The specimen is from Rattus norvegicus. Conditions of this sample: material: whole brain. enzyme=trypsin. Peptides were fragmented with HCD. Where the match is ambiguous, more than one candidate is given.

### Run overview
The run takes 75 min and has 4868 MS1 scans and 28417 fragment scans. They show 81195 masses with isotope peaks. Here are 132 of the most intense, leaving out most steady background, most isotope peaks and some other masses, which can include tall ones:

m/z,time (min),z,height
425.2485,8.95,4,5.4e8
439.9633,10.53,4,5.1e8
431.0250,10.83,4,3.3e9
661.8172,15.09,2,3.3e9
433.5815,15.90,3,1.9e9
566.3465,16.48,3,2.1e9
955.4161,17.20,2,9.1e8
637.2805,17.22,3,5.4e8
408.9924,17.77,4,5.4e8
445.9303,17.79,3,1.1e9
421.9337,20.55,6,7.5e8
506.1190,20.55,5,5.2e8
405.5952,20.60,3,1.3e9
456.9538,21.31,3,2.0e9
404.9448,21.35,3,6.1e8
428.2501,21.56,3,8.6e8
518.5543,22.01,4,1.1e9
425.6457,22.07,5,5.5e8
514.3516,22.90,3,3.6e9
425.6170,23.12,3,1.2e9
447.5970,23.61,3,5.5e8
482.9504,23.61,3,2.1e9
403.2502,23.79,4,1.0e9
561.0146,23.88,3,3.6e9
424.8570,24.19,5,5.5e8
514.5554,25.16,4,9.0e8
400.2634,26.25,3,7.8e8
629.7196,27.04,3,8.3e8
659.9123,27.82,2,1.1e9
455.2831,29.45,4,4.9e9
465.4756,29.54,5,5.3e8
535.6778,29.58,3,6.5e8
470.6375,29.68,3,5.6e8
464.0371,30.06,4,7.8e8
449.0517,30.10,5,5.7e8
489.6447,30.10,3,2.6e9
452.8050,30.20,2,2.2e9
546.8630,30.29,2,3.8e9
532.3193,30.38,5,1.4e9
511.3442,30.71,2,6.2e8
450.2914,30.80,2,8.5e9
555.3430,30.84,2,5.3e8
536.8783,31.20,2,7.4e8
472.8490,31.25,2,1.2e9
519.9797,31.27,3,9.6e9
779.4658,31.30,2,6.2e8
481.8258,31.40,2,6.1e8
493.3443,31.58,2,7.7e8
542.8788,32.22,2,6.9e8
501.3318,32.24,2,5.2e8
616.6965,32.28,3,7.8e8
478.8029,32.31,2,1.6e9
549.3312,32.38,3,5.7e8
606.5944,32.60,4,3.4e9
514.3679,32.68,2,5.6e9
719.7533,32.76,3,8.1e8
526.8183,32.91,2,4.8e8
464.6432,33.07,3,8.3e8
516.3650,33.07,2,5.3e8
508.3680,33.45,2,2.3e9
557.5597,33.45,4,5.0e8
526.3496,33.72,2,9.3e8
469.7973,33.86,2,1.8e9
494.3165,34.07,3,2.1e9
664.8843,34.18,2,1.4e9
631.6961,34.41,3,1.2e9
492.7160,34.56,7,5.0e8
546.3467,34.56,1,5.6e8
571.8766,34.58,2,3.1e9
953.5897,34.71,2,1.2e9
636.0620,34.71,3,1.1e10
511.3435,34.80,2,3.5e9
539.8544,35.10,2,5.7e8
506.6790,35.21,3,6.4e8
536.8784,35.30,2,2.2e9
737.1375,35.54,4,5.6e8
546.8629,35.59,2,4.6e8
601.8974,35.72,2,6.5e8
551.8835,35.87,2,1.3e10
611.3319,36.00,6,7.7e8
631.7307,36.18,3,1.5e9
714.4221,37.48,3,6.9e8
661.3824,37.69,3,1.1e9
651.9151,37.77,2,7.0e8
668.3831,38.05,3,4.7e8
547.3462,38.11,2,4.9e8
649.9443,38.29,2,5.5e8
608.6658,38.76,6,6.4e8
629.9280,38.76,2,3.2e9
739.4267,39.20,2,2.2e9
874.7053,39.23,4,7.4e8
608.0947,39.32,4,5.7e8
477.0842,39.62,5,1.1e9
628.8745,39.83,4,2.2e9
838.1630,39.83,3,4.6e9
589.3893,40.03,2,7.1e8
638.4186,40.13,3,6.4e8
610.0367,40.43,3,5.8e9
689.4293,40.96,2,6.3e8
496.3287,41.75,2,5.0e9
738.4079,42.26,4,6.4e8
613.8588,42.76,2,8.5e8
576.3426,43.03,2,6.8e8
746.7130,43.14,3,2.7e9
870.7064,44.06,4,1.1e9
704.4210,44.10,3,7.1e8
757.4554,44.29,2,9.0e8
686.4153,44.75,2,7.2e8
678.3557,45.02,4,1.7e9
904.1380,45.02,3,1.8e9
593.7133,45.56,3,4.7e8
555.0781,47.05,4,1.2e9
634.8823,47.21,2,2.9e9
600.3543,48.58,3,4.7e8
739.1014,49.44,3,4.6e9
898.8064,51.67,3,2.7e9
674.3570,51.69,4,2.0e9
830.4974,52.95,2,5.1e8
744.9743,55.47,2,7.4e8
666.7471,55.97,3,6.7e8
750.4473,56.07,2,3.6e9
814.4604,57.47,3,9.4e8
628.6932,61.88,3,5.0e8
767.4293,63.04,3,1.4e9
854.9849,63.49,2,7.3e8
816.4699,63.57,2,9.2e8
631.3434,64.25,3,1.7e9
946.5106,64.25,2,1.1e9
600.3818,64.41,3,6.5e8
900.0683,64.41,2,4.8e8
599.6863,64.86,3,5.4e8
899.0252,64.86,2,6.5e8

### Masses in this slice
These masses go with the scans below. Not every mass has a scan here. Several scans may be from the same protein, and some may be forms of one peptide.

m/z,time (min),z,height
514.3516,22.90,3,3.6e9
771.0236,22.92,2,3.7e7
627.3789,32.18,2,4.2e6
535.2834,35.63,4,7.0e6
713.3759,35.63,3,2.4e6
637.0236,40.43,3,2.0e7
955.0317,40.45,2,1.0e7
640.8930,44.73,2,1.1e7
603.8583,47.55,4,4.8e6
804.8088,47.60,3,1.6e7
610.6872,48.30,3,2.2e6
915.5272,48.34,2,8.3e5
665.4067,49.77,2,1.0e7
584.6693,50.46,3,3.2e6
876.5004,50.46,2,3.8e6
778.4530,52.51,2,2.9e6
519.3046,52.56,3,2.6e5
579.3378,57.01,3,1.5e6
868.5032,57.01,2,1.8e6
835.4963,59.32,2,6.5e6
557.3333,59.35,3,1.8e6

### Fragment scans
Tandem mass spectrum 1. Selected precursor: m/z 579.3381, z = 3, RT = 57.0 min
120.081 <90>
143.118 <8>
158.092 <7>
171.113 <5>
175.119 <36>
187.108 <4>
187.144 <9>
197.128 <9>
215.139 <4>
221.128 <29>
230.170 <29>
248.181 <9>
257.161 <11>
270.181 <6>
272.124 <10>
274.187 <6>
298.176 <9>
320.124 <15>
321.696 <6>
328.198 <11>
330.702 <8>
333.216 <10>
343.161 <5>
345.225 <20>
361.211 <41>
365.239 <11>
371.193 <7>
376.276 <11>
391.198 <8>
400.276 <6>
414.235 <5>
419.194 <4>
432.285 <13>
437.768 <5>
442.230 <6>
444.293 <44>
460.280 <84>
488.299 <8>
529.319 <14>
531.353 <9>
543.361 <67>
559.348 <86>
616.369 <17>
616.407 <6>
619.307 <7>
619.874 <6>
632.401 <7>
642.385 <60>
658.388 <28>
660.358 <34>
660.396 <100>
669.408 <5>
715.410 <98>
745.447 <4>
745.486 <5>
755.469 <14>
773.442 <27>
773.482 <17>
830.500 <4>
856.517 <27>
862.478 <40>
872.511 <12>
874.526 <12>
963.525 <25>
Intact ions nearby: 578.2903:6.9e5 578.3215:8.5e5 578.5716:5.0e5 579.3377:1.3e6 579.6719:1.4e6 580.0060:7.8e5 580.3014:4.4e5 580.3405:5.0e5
Peptide candidates:
- (tmt)-MVVTLTFGDVVAVR - 99%
From: Fatty acid-binding protein, brain (Fabp7, P55051)
Peak annotations: imm. F at 120.081, internal VA-CO at 143.118, y1-NH3 at 158.092, internal VA at 171.113, y1 at 175.119, internal TL-CO at 187.144, internal TL-H2O at 197.128, internal TL at 215.139, cleaved tag at 230.170, y2-NH3 at 257.161, internal VVA at 270.181, internal GDV at 272.124, y2 at 274.187, internal FGD at 320.124, y3-NH3 at 328.198, a1 at 333.216, y3 at 345.225, b1 at 361.211, internal GDVV at 371.193, internal FGDV at 419.194, a2 at 432.285, y4 at 444.293, b2 at 460.280, a3 at 531.353, y5 at 543.361, b3 at 559.348, a4 at 632.401, b4-H2O at 642.385, y6 at 658.388, b4 at 660.396, y7 at 715.410, a5 at 745.486, b5-H2O at 755.469, b5 at 773.482, b6-H2O at 856.517, y8 at 862.478, b6 at 874.526, y9 at 963.525

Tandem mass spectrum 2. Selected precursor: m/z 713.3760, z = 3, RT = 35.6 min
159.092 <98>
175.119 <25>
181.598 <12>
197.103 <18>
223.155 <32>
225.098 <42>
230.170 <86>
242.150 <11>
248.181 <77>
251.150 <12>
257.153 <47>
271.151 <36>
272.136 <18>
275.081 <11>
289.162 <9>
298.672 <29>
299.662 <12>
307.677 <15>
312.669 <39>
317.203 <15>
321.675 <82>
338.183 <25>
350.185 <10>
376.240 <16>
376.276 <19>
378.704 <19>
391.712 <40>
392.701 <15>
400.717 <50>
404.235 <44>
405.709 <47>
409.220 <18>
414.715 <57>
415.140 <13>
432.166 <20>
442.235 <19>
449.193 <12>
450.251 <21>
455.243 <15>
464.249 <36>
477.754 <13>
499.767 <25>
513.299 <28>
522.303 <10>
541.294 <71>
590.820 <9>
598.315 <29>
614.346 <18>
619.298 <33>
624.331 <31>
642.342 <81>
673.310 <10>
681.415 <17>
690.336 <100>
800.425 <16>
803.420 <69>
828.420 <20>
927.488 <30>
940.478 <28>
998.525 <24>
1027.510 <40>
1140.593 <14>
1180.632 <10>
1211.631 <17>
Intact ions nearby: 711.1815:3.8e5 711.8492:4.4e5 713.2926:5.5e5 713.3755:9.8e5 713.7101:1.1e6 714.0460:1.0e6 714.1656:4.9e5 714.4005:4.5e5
Peptide candidates:
- (tmt)-SSHTWVALSHIAGLC(cam)NR - 99%
From: Sodium/potassium-transporting ATPase subunit alpha-3 (Atp1a3, P06687)
Peak annotations: imm. W at 159.092, y1 at 175.119, internal HI-CO at 223.155, y3 2+ at 225.098, cleaved tag at 230.170, internal IAG at 242.150, internal HI at 251.150, b3 2+ at 271.151, y2-NH3 at 272.136, internal C(cam)N at 275.081, y2 at 289.162, b4-H2O 2+ at 312.669, b1 at 317.203, b4 2+ at 321.675, internal LSH at 338.183, a2 at 376.240, b2 at 404.235, b5-H2O 2+ at 405.709, internal ALSH at 409.220, b5 2+ at 414.715, y3-NH3 at 432.166, y3 at 449.193, b6-H2O 2+ at 455.243, b6 2+ at 464.249, b7 2+ at 499.767, a3 at 513.299, b3 at 541.294, b9-H2O 2+ at 590.820, a4 at 614.346, y5 at 619.298, b4-H2O at 624.331, b4 at 642.342, y6-NH3 at 673.310, y6 at 690.336, a5 at 800.425, y7 at 803.420, b5 at 828.420, b6 at 927.488, y8 at 940.478, b7 at 998.525, y9 at 1027.510, y10 at 1140.593, b9-H2O at 1180.632, y11 at 1211.631

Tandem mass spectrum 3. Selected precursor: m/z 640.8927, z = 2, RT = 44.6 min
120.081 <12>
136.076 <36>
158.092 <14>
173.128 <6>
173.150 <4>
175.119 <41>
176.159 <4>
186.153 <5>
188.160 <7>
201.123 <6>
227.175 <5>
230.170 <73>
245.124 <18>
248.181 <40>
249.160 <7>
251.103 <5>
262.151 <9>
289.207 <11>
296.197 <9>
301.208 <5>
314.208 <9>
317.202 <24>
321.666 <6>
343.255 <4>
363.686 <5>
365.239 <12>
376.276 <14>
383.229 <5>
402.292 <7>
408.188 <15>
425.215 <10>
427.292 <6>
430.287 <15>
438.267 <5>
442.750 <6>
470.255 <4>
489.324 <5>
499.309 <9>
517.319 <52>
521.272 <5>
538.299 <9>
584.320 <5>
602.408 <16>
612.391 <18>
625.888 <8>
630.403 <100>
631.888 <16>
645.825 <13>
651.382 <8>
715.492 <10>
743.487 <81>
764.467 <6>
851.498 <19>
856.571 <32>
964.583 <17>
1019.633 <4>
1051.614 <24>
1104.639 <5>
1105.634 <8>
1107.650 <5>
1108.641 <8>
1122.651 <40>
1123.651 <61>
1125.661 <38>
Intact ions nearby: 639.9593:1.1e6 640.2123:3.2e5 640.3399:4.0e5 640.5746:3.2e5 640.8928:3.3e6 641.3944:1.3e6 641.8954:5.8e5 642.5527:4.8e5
Peptide candidates:
- (tmt)-SLSLILYSR - 99%
From: Vitamin D-binding protein (Gc, P04276)
Peak annotations: imm. Y at 136.076, y1-NH3 at 158.092, internal LS-CO at 173.128, y1 at 175.119, internal LS at 201.123, internal LI at 227.175, cleaved tag at 230.170, y2-NH3 at 245.124, internal YS at 251.103, y2 at 262.151, a1 at 289.207, internal LSL-H2O at 296.197, internal LSL at 314.208, b1 at 317.202, a2 at 402.292, y3-NH3 at 408.188, y3 at 425.215, internal LSLI at 427.292, b2 at 430.287, a3 at 489.324, b3-H2O at 499.309, b3 at 517.319, y4-NH3 at 521.272, y4 at 538.299, a4 at 602.408, b4-H2O at 612.391, b4 at 630.403, precursor-H2O 2+ at 631.888, y5 at 651.382, a5 at 715.492, b5 at 743.487, y6 at 764.467, y7 at 851.498, b6 at 856.571, y8 at 964.583, b7 at 1019.633

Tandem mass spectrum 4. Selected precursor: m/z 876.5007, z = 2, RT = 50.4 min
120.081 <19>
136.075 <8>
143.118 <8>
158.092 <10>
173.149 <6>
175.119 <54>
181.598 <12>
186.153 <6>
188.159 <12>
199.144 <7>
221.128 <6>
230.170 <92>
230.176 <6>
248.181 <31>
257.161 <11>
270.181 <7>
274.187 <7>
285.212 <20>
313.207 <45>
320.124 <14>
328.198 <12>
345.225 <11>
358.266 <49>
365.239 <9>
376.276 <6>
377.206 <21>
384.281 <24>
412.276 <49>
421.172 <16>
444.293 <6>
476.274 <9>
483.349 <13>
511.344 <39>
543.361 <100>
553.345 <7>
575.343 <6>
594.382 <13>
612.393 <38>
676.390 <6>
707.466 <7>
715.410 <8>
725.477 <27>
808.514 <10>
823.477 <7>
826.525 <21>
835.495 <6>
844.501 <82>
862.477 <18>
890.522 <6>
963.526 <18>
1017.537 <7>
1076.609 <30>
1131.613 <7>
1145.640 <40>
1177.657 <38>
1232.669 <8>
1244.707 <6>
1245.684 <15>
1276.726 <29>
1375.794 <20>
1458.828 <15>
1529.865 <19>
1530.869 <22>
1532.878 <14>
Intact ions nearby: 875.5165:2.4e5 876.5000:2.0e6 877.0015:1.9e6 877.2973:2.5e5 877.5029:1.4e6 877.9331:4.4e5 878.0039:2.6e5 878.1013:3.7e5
Compared with scan 1, the neutral mass is about 15.99 Da heavier. The peaks in common include that scan's y1, y2, y3, y4, y5, y7, y8 and y9. Shifted by that mass: that scan's b1 to 377.206, b2 to 476.274, b3 to 575.343, b4 to 676.390, b6 to 890.522.
Peptide candidates:
- (tmt)-M(ox)VVTLTFGDVVAVR - 99%
From: Fatty acid-binding protein, brain (Fabp7, P55051)
Peak annotations: imm. F at 120.081, y1-NH3 at 158.092, y1 at 175.119, cleaved tag at 230.170, y2-NH3 at 257.161, internal VVA at 270.181, y2 at 274.187, internal FGD at 320.124, y3-NH3 at 328.198, y3 at 345.225, b1 at 377.206, b2-CH4SO at 412.276, internal TFGD at 421.172, y4 at 444.293, b2 at 476.274, b3-CH4SO at 511.344, y5 at 543.361, b3 at 575.343, b4-CH4SO at 612.393, b4 at 676.390, y7 at 715.410, b5-CH4SO at 725.477, b6-CH4SO at 826.525, precursor-CH4SO 2+ at 844.501, y8 at 862.477, b6 at 890.522, y9 at 963.526, y10 at 1076.609, b9-CH4SO at 1145.640, y11 at 1177.657, b10-CH4SO at 1244.707, y12 at 1276.726, y13 at 1375.794

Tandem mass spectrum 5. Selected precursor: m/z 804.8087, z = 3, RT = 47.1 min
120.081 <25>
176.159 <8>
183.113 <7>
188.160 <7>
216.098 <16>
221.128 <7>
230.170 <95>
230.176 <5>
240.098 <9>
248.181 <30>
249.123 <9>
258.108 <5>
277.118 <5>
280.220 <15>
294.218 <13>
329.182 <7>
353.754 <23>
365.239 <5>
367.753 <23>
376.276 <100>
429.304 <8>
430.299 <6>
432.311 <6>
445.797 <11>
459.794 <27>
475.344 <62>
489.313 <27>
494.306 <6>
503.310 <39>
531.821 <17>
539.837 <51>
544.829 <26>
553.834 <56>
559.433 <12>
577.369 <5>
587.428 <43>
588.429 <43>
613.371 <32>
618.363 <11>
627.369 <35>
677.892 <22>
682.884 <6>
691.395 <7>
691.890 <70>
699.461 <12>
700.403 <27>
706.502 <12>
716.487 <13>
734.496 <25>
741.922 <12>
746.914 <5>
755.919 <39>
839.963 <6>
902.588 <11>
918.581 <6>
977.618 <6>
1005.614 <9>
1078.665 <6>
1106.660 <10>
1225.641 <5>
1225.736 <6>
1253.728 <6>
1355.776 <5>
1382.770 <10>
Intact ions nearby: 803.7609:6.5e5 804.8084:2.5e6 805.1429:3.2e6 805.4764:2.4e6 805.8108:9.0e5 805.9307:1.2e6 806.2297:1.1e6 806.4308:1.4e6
Peptide candidates:
- (tmt)-K(tmt)FPSSTFEQVSQLVK(tmt) - 99%
From: Vitamin D-binding protein (Gc, P04276)
Peak annotations: imm. F at 120.081, internal SQ at 216.098, internal TF-CO at 221.128, cleaved tag at 230.170, internal EQ-H2O at 240.098, internal TF at 249.123, internal EQ at 258.108, internal FE at 277.118, b1 2+ at 294.218, internal SQL at 329.182, b2 2+ at 367.753, y1 at 376.276, b4 2+ at 459.794, y2 at 475.344, b5-H2O 2+ at 494.306, b5 2+ at 503.310, b6-H2O 2+ at 544.829, b6 2+ at 553.834, a1 at 559.433, b1 at 587.428, y3 at 588.429, b7-H2O 2+ at 618.363, b7 2+ at 627.369, b8-H2O 2+ at 682.884, b8 2+ at 691.890, y4-NH3 at 699.461, a2 at 706.502, y4 at 716.487, b2 at 734.496, b9-H2O 2+ at 746.914, b9 2+ at 755.919, y13 2+ at 839.963, y6 at 902.588, b4 at 918.581, a5 at 977.618, b5 at 1005.614, a6 at 1078.665, b6 at 1106.660, a7 at 1225.736, b7 at 1253.728, b8 at 1382.770

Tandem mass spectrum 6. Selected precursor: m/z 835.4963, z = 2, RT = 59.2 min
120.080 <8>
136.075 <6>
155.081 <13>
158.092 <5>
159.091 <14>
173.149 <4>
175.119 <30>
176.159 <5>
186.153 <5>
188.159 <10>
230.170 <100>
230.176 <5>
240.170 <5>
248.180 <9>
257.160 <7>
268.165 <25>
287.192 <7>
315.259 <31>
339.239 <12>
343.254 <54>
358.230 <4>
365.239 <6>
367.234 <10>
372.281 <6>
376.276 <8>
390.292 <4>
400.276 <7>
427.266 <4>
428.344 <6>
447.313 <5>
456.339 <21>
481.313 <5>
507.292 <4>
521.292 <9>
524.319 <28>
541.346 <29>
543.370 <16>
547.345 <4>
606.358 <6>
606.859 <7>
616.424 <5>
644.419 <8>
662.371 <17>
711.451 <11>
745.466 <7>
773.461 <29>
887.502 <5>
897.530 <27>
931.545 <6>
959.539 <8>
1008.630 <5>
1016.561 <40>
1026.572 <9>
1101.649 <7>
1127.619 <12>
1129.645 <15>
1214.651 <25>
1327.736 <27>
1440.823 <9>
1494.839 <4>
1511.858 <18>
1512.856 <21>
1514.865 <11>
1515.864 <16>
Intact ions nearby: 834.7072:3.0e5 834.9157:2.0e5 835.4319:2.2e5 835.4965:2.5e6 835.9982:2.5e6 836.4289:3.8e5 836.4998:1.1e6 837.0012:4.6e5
Peptide candidates:
- (tmt)-LLSTEWGLPGLVR - 99%
From: PRELI domain containing 3A (Prelid3a, D3ZAN9)
Peak annotations: internal PG at 155.081, y1-NH3 at 158.092, imm. W at 159.091, y1 at 175.119, cleaved tag at 230.170, y2-NH3 at 257.160, internal GLP at 268.165, a1 at 315.259, b1 at 343.254, internal PGLV at 367.234, y4-NH3 at 427.266, a2 at 428.344, b2 at 456.339, y5-NH3 at 524.319, y5 at 541.346, b3 at 543.370, a4 at 616.424, b4 at 644.419, y7 at 711.451, a5 at 745.466, b5 at 773.461, y8 at 897.530, a6 at 931.545, b6 at 959.539, b7 at 1016.561, y9 at 1026.572, a8 at 1101.649, y10 at 1127.619, b8 at 1129.645, y11 at 1214.651, y12 at 1327.736

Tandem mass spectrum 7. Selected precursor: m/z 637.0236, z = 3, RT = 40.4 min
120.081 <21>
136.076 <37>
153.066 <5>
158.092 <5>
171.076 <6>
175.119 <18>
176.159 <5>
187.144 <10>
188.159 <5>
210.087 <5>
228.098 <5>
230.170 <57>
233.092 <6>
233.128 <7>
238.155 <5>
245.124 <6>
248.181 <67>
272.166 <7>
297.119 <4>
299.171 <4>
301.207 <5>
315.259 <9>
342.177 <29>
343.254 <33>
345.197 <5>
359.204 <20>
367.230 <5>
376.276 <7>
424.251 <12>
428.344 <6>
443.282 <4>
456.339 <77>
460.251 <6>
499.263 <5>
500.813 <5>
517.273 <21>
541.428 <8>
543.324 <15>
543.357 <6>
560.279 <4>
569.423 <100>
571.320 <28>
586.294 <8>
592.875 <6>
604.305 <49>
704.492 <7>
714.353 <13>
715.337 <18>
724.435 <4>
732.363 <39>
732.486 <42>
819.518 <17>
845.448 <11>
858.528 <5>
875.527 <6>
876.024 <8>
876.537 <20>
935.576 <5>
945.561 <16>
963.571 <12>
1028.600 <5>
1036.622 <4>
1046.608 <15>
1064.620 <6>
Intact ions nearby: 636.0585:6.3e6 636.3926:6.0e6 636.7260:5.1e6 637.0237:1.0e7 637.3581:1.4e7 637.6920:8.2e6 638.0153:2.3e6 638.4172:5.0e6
Peptide candidates:
- (tmt)-LLIYSGSTLQSGTPSR - 99%
From: RCG47051 (rCG_47051, A6KUM9)
Peak annotations: imm. Y at 136.076, y1-NH3 at 158.092, y1 at 175.119, cleaved tag at 230.170, y2-NH3 at 245.124, a1 at 315.259, y3-NH3 at 342.177, b1 at 343.254, y3 at 359.204, a2 at 428.344, b2 at 456.339, y4 at 460.251, y5-H2O at 499.263, y5 at 517.273, a3 at 541.428, b3 at 569.423, y6-H2O at 586.294, y6 at 604.305, a4 at 704.492, y7-H2O at 714.353, y7-NH3 at 715.337, y7 at 732.363, b4 at 732.486, b5 at 819.518, y8 at 845.448, b6-H2O at 858.528, b6 at 876.537, a7 at 935.576, b7-H2O at 945.561, b7 at 963.571, a8 at 1036.622, b8-H2O at 1046.608, b8 at 1064.620

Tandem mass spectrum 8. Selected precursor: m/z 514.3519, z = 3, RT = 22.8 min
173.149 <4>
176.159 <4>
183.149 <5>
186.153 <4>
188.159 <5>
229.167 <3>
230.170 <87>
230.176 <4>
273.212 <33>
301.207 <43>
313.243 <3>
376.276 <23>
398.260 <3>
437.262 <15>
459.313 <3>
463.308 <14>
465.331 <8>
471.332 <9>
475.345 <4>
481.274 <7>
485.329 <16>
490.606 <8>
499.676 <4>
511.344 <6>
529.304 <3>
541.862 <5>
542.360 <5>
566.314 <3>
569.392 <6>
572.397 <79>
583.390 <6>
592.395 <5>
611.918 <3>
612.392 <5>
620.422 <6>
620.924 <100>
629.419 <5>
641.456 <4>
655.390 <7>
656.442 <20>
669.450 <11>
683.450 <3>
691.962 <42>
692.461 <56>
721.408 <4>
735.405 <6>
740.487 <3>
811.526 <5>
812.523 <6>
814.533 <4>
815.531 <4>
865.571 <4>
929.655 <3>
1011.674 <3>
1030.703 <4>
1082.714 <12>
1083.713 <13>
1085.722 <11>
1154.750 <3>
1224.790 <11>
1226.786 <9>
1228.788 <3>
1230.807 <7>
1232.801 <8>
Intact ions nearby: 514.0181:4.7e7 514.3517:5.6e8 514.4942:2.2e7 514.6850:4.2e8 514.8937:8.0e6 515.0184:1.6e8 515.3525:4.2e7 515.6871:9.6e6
Peptide candidates:
- (tmt)-APLTK(tmt)PVK(tmt) - 99%
From: Cell cycle exit and neuronal differentiation protein 1 (Cend1, Q5FVI4)
Peak annotations: cleaved tag at 230.170, a1 at 273.212, b1 at 301.207, y1 at 376.276, b2 at 398.260, internal TK(tmt) at 459.313, y4 2+ at 465.331, y2 at 475.345, b5 2+ at 485.329, b3 at 511.344, y3 at 572.397, b7 2+ at 583.390, y7-H2O 2+ at 611.918, b4 at 612.392, y7 2+ at 620.924, internal PLTK(tmt) at 669.450, internal PLTK(tmt)PV at 865.571, y4 at 929.655, y5 at 1030.703

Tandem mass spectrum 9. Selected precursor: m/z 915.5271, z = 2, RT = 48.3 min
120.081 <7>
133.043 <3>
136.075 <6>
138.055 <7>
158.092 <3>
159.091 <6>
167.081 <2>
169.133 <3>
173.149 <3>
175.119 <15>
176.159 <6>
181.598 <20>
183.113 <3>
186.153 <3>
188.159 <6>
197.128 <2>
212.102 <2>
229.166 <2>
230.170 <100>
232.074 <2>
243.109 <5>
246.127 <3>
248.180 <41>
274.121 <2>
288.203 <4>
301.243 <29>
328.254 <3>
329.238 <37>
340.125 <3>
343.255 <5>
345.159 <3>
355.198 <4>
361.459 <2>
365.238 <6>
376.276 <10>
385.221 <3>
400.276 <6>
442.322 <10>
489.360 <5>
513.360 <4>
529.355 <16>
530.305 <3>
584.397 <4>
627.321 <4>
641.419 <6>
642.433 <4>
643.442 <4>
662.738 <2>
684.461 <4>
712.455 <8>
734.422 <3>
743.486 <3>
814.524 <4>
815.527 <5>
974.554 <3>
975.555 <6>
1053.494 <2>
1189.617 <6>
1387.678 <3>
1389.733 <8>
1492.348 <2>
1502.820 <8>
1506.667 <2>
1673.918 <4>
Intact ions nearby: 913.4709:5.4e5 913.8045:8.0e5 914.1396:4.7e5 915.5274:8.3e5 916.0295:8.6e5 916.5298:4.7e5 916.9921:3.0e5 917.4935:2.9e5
Peptide candidates:
- (tmt)-VISLTAC(cam)LVNQNLR - 99%
From: Thy-1 membrane glycoprotein (Thy1, P01830)
Peak annotations: imm. C(cam) at 133.043, y1-NH3 at 158.092, y1 at 175.119, cleaved tag at 230.170, y2 at 288.203, a1 at 301.243, b1 at 329.238, internal AC(cam)L at 345.159, y3-NH3 at 385.221, b2 at 442.322, b3 at 529.355, y4 at 530.305, y5-NH3 at 627.321, b4 at 642.433, b5 at 743.486, b6 at 814.524, b7 at 974.554

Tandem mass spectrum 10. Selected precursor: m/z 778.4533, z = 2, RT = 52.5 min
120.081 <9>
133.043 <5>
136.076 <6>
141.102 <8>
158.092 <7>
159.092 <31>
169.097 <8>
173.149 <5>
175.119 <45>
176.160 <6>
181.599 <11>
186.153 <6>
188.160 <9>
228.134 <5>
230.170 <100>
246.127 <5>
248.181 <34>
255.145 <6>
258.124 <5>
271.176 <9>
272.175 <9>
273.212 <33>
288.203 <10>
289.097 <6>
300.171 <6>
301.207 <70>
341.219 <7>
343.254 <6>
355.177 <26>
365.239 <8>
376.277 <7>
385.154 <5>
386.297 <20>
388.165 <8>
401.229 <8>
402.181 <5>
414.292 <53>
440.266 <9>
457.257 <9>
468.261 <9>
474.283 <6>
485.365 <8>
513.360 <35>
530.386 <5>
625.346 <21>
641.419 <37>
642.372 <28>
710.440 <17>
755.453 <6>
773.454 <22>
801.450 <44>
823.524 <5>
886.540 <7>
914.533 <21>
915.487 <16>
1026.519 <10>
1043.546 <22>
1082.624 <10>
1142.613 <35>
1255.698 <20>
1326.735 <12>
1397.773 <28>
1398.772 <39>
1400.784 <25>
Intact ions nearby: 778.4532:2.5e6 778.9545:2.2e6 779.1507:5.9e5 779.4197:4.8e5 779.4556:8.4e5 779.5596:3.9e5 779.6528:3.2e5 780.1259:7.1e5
Peptide candidates:
- (tmt)-AIVQC(cam)IPAWLR - 99%
From: Solute carrier family 53 member 1 (Xpr1, A0A8I6GL93)
Peak annotations: imm. C(cam) at 133.043, internal PA-CO at 141.102, y1-NH3 at 158.092, imm. W at 159.092, internal PA at 169.097, y1 at 175.119, internal VQ at 228.134, cleaved tag at 230.170, internal AW at 258.124, y2-NH3 at 271.176, internal WL-CO at 272.175, a1 at 273.212, y2 at 288.203, internal QC(cam) at 289.097, internal WL at 300.171, b1 at 301.207, internal IVQ at 341.219, internal PAW at 355.177, a2 at 386.297, internal VQC(cam) at 388.165, internal QC(cam)I at 402.181, b2 at 414.292, y3-NH3 at 457.257, internal IPAW at 468.261, y3 at 474.283, a3 at 485.365, b3 at 513.360, y5-NH3 at 625.346, b4 at 641.419, y5 at 642.372, y6 at 755.453, a5 at 773.454, b5 at 801.450, a6 at 886.540, b6 at 914.533, y7 at 915.487, y8-NH3 at 1026.519, y8 at 1043.546, b8 at 1082.624, y9 at 1142.613, y10 at 1255.698

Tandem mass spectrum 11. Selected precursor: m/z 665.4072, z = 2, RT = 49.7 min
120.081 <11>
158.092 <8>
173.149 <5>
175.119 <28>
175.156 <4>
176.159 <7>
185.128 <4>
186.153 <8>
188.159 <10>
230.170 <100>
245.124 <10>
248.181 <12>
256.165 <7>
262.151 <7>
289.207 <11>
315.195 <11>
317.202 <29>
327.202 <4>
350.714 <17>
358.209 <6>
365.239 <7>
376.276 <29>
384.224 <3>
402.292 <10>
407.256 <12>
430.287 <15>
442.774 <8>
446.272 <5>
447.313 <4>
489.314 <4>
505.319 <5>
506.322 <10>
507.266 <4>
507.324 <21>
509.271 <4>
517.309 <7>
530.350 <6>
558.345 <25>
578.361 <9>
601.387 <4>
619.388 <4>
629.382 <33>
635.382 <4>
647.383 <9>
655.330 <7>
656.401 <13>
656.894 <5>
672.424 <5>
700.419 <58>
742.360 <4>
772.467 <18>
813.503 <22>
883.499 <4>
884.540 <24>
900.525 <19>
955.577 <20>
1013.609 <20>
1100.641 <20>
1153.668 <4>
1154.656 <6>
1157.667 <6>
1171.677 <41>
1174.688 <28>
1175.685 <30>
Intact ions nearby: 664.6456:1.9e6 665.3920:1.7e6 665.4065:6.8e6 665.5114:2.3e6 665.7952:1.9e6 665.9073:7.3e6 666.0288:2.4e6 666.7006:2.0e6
Peptide candidates:
- (tmt)-SLQAALAALSR - 99%
From: Sprouty-related, EVH1 domain containing 3 (Spred3, A0ABK0LXY1)
Peak annotations: y1-NH3 at 158.092, y1 at 175.119, internal AL at 185.128, cleaved tag at 230.170, y2-NH3 at 245.124, internal AAL at 256.165, y2 at 262.151, a1 at 289.207, b1 at 317.202, internal AALA at 327.202, y3-NH3 at 358.209, internal LQAA at 384.224, a2 at 402.292, b2 at 430.287, y4 at 446.272, y5 at 517.309, a3 at 530.350, b3 at 558.345, a4 at 601.387, b4 at 629.382, precursor-H2O 2+ at 656.401, precursor-NH3 2+ at 656.894, a5 at 672.424, b5 at 700.419, y8 at 772.467, b6 at 813.503, y9-NH3 at 883.499, b7 at 884.540, y9 at 900.525, b8 at 955.577, y10 at 1013.609

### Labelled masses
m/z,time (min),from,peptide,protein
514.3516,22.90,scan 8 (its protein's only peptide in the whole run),(tmt)-APLTK(tmt)PVK(tmt),Cend1 (rests on one peptide)
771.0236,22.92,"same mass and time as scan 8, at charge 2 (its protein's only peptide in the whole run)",(tmt)-APLTK(tmt)PVK(tmt),Cend1 (rests on one peptide)
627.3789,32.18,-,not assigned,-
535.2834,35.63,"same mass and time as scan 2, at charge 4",(tmt)-SSHTWVALSHIAGLC(cam)NR,Atp1a3
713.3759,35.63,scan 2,(tmt)-SSHTWVALSHIAGLC(cam)NR,Atp1a3
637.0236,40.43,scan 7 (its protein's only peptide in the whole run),(tmt)-LLIYSGSTLQSGTPSR,RCG47051 (A6KUM9) (rests on one peptide)
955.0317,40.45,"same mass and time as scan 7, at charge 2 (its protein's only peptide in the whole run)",(tmt)-LLIYSGSTLQSGTPSR,RCG47051 (A6KUM9) (rests on one peptide)
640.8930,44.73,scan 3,(tmt)-SLSLILYSR,Gc
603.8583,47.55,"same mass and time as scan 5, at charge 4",(tmt)-K(tmt)FPSSTFEQVSQLVK(tmt),Gc
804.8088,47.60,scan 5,(tmt)-K(tmt)FPSSTFEQVSQLVK(tmt),Gc
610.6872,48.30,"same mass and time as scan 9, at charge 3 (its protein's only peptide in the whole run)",(tmt)-VISLTAC(cam)LVNQNLR,Thy1 (rests on one peptide)
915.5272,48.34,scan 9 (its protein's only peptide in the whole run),(tmt)-VISLTAC(cam)LVNQNLR,Thy1 (rests on one peptide)
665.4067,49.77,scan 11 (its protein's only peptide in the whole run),(tmt)-SLQAALAALSR,Spred3 (rests on one peptide)
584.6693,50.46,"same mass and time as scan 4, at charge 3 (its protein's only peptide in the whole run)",(tmt)-M(ox)VVTLTFGDVVAVR,Fabp7 (rests on one peptide)
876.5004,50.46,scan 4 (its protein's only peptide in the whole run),(tmt)-M(ox)VVTLTFGDVVAVR,Fabp7 (rests on one peptide)
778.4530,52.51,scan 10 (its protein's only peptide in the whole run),(tmt)-AIVQC(cam)IPAWLR,Xpr1 (rests on one peptide)
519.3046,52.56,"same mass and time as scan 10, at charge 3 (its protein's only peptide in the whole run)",(tmt)-AIVQC(cam)IPAWLR,Xpr1 (rests on one peptide)
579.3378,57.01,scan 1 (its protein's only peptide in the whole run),(tmt)-MVVTLTFGDVVAVR,Fabp7 (rests on one peptide)
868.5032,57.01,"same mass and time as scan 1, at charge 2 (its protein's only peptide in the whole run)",(tmt)-MVVTLTFGDVVAVR,Fabp7 (rests on one peptide)
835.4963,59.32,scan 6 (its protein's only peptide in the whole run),(tmt)-LLSTEWGLPGLVR,Prelid3a (rests on one peptide)
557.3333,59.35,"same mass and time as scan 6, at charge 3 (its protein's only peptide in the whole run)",(tmt)-LLSTEWGLPGLVR,Prelid3a (rests on one peptide)

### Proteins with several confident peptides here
- Scans 3 and 5: 2 peptides of Vitamin D-binding protein (Gc, P04276). These scans cover residues 42-65 of its 476 residues.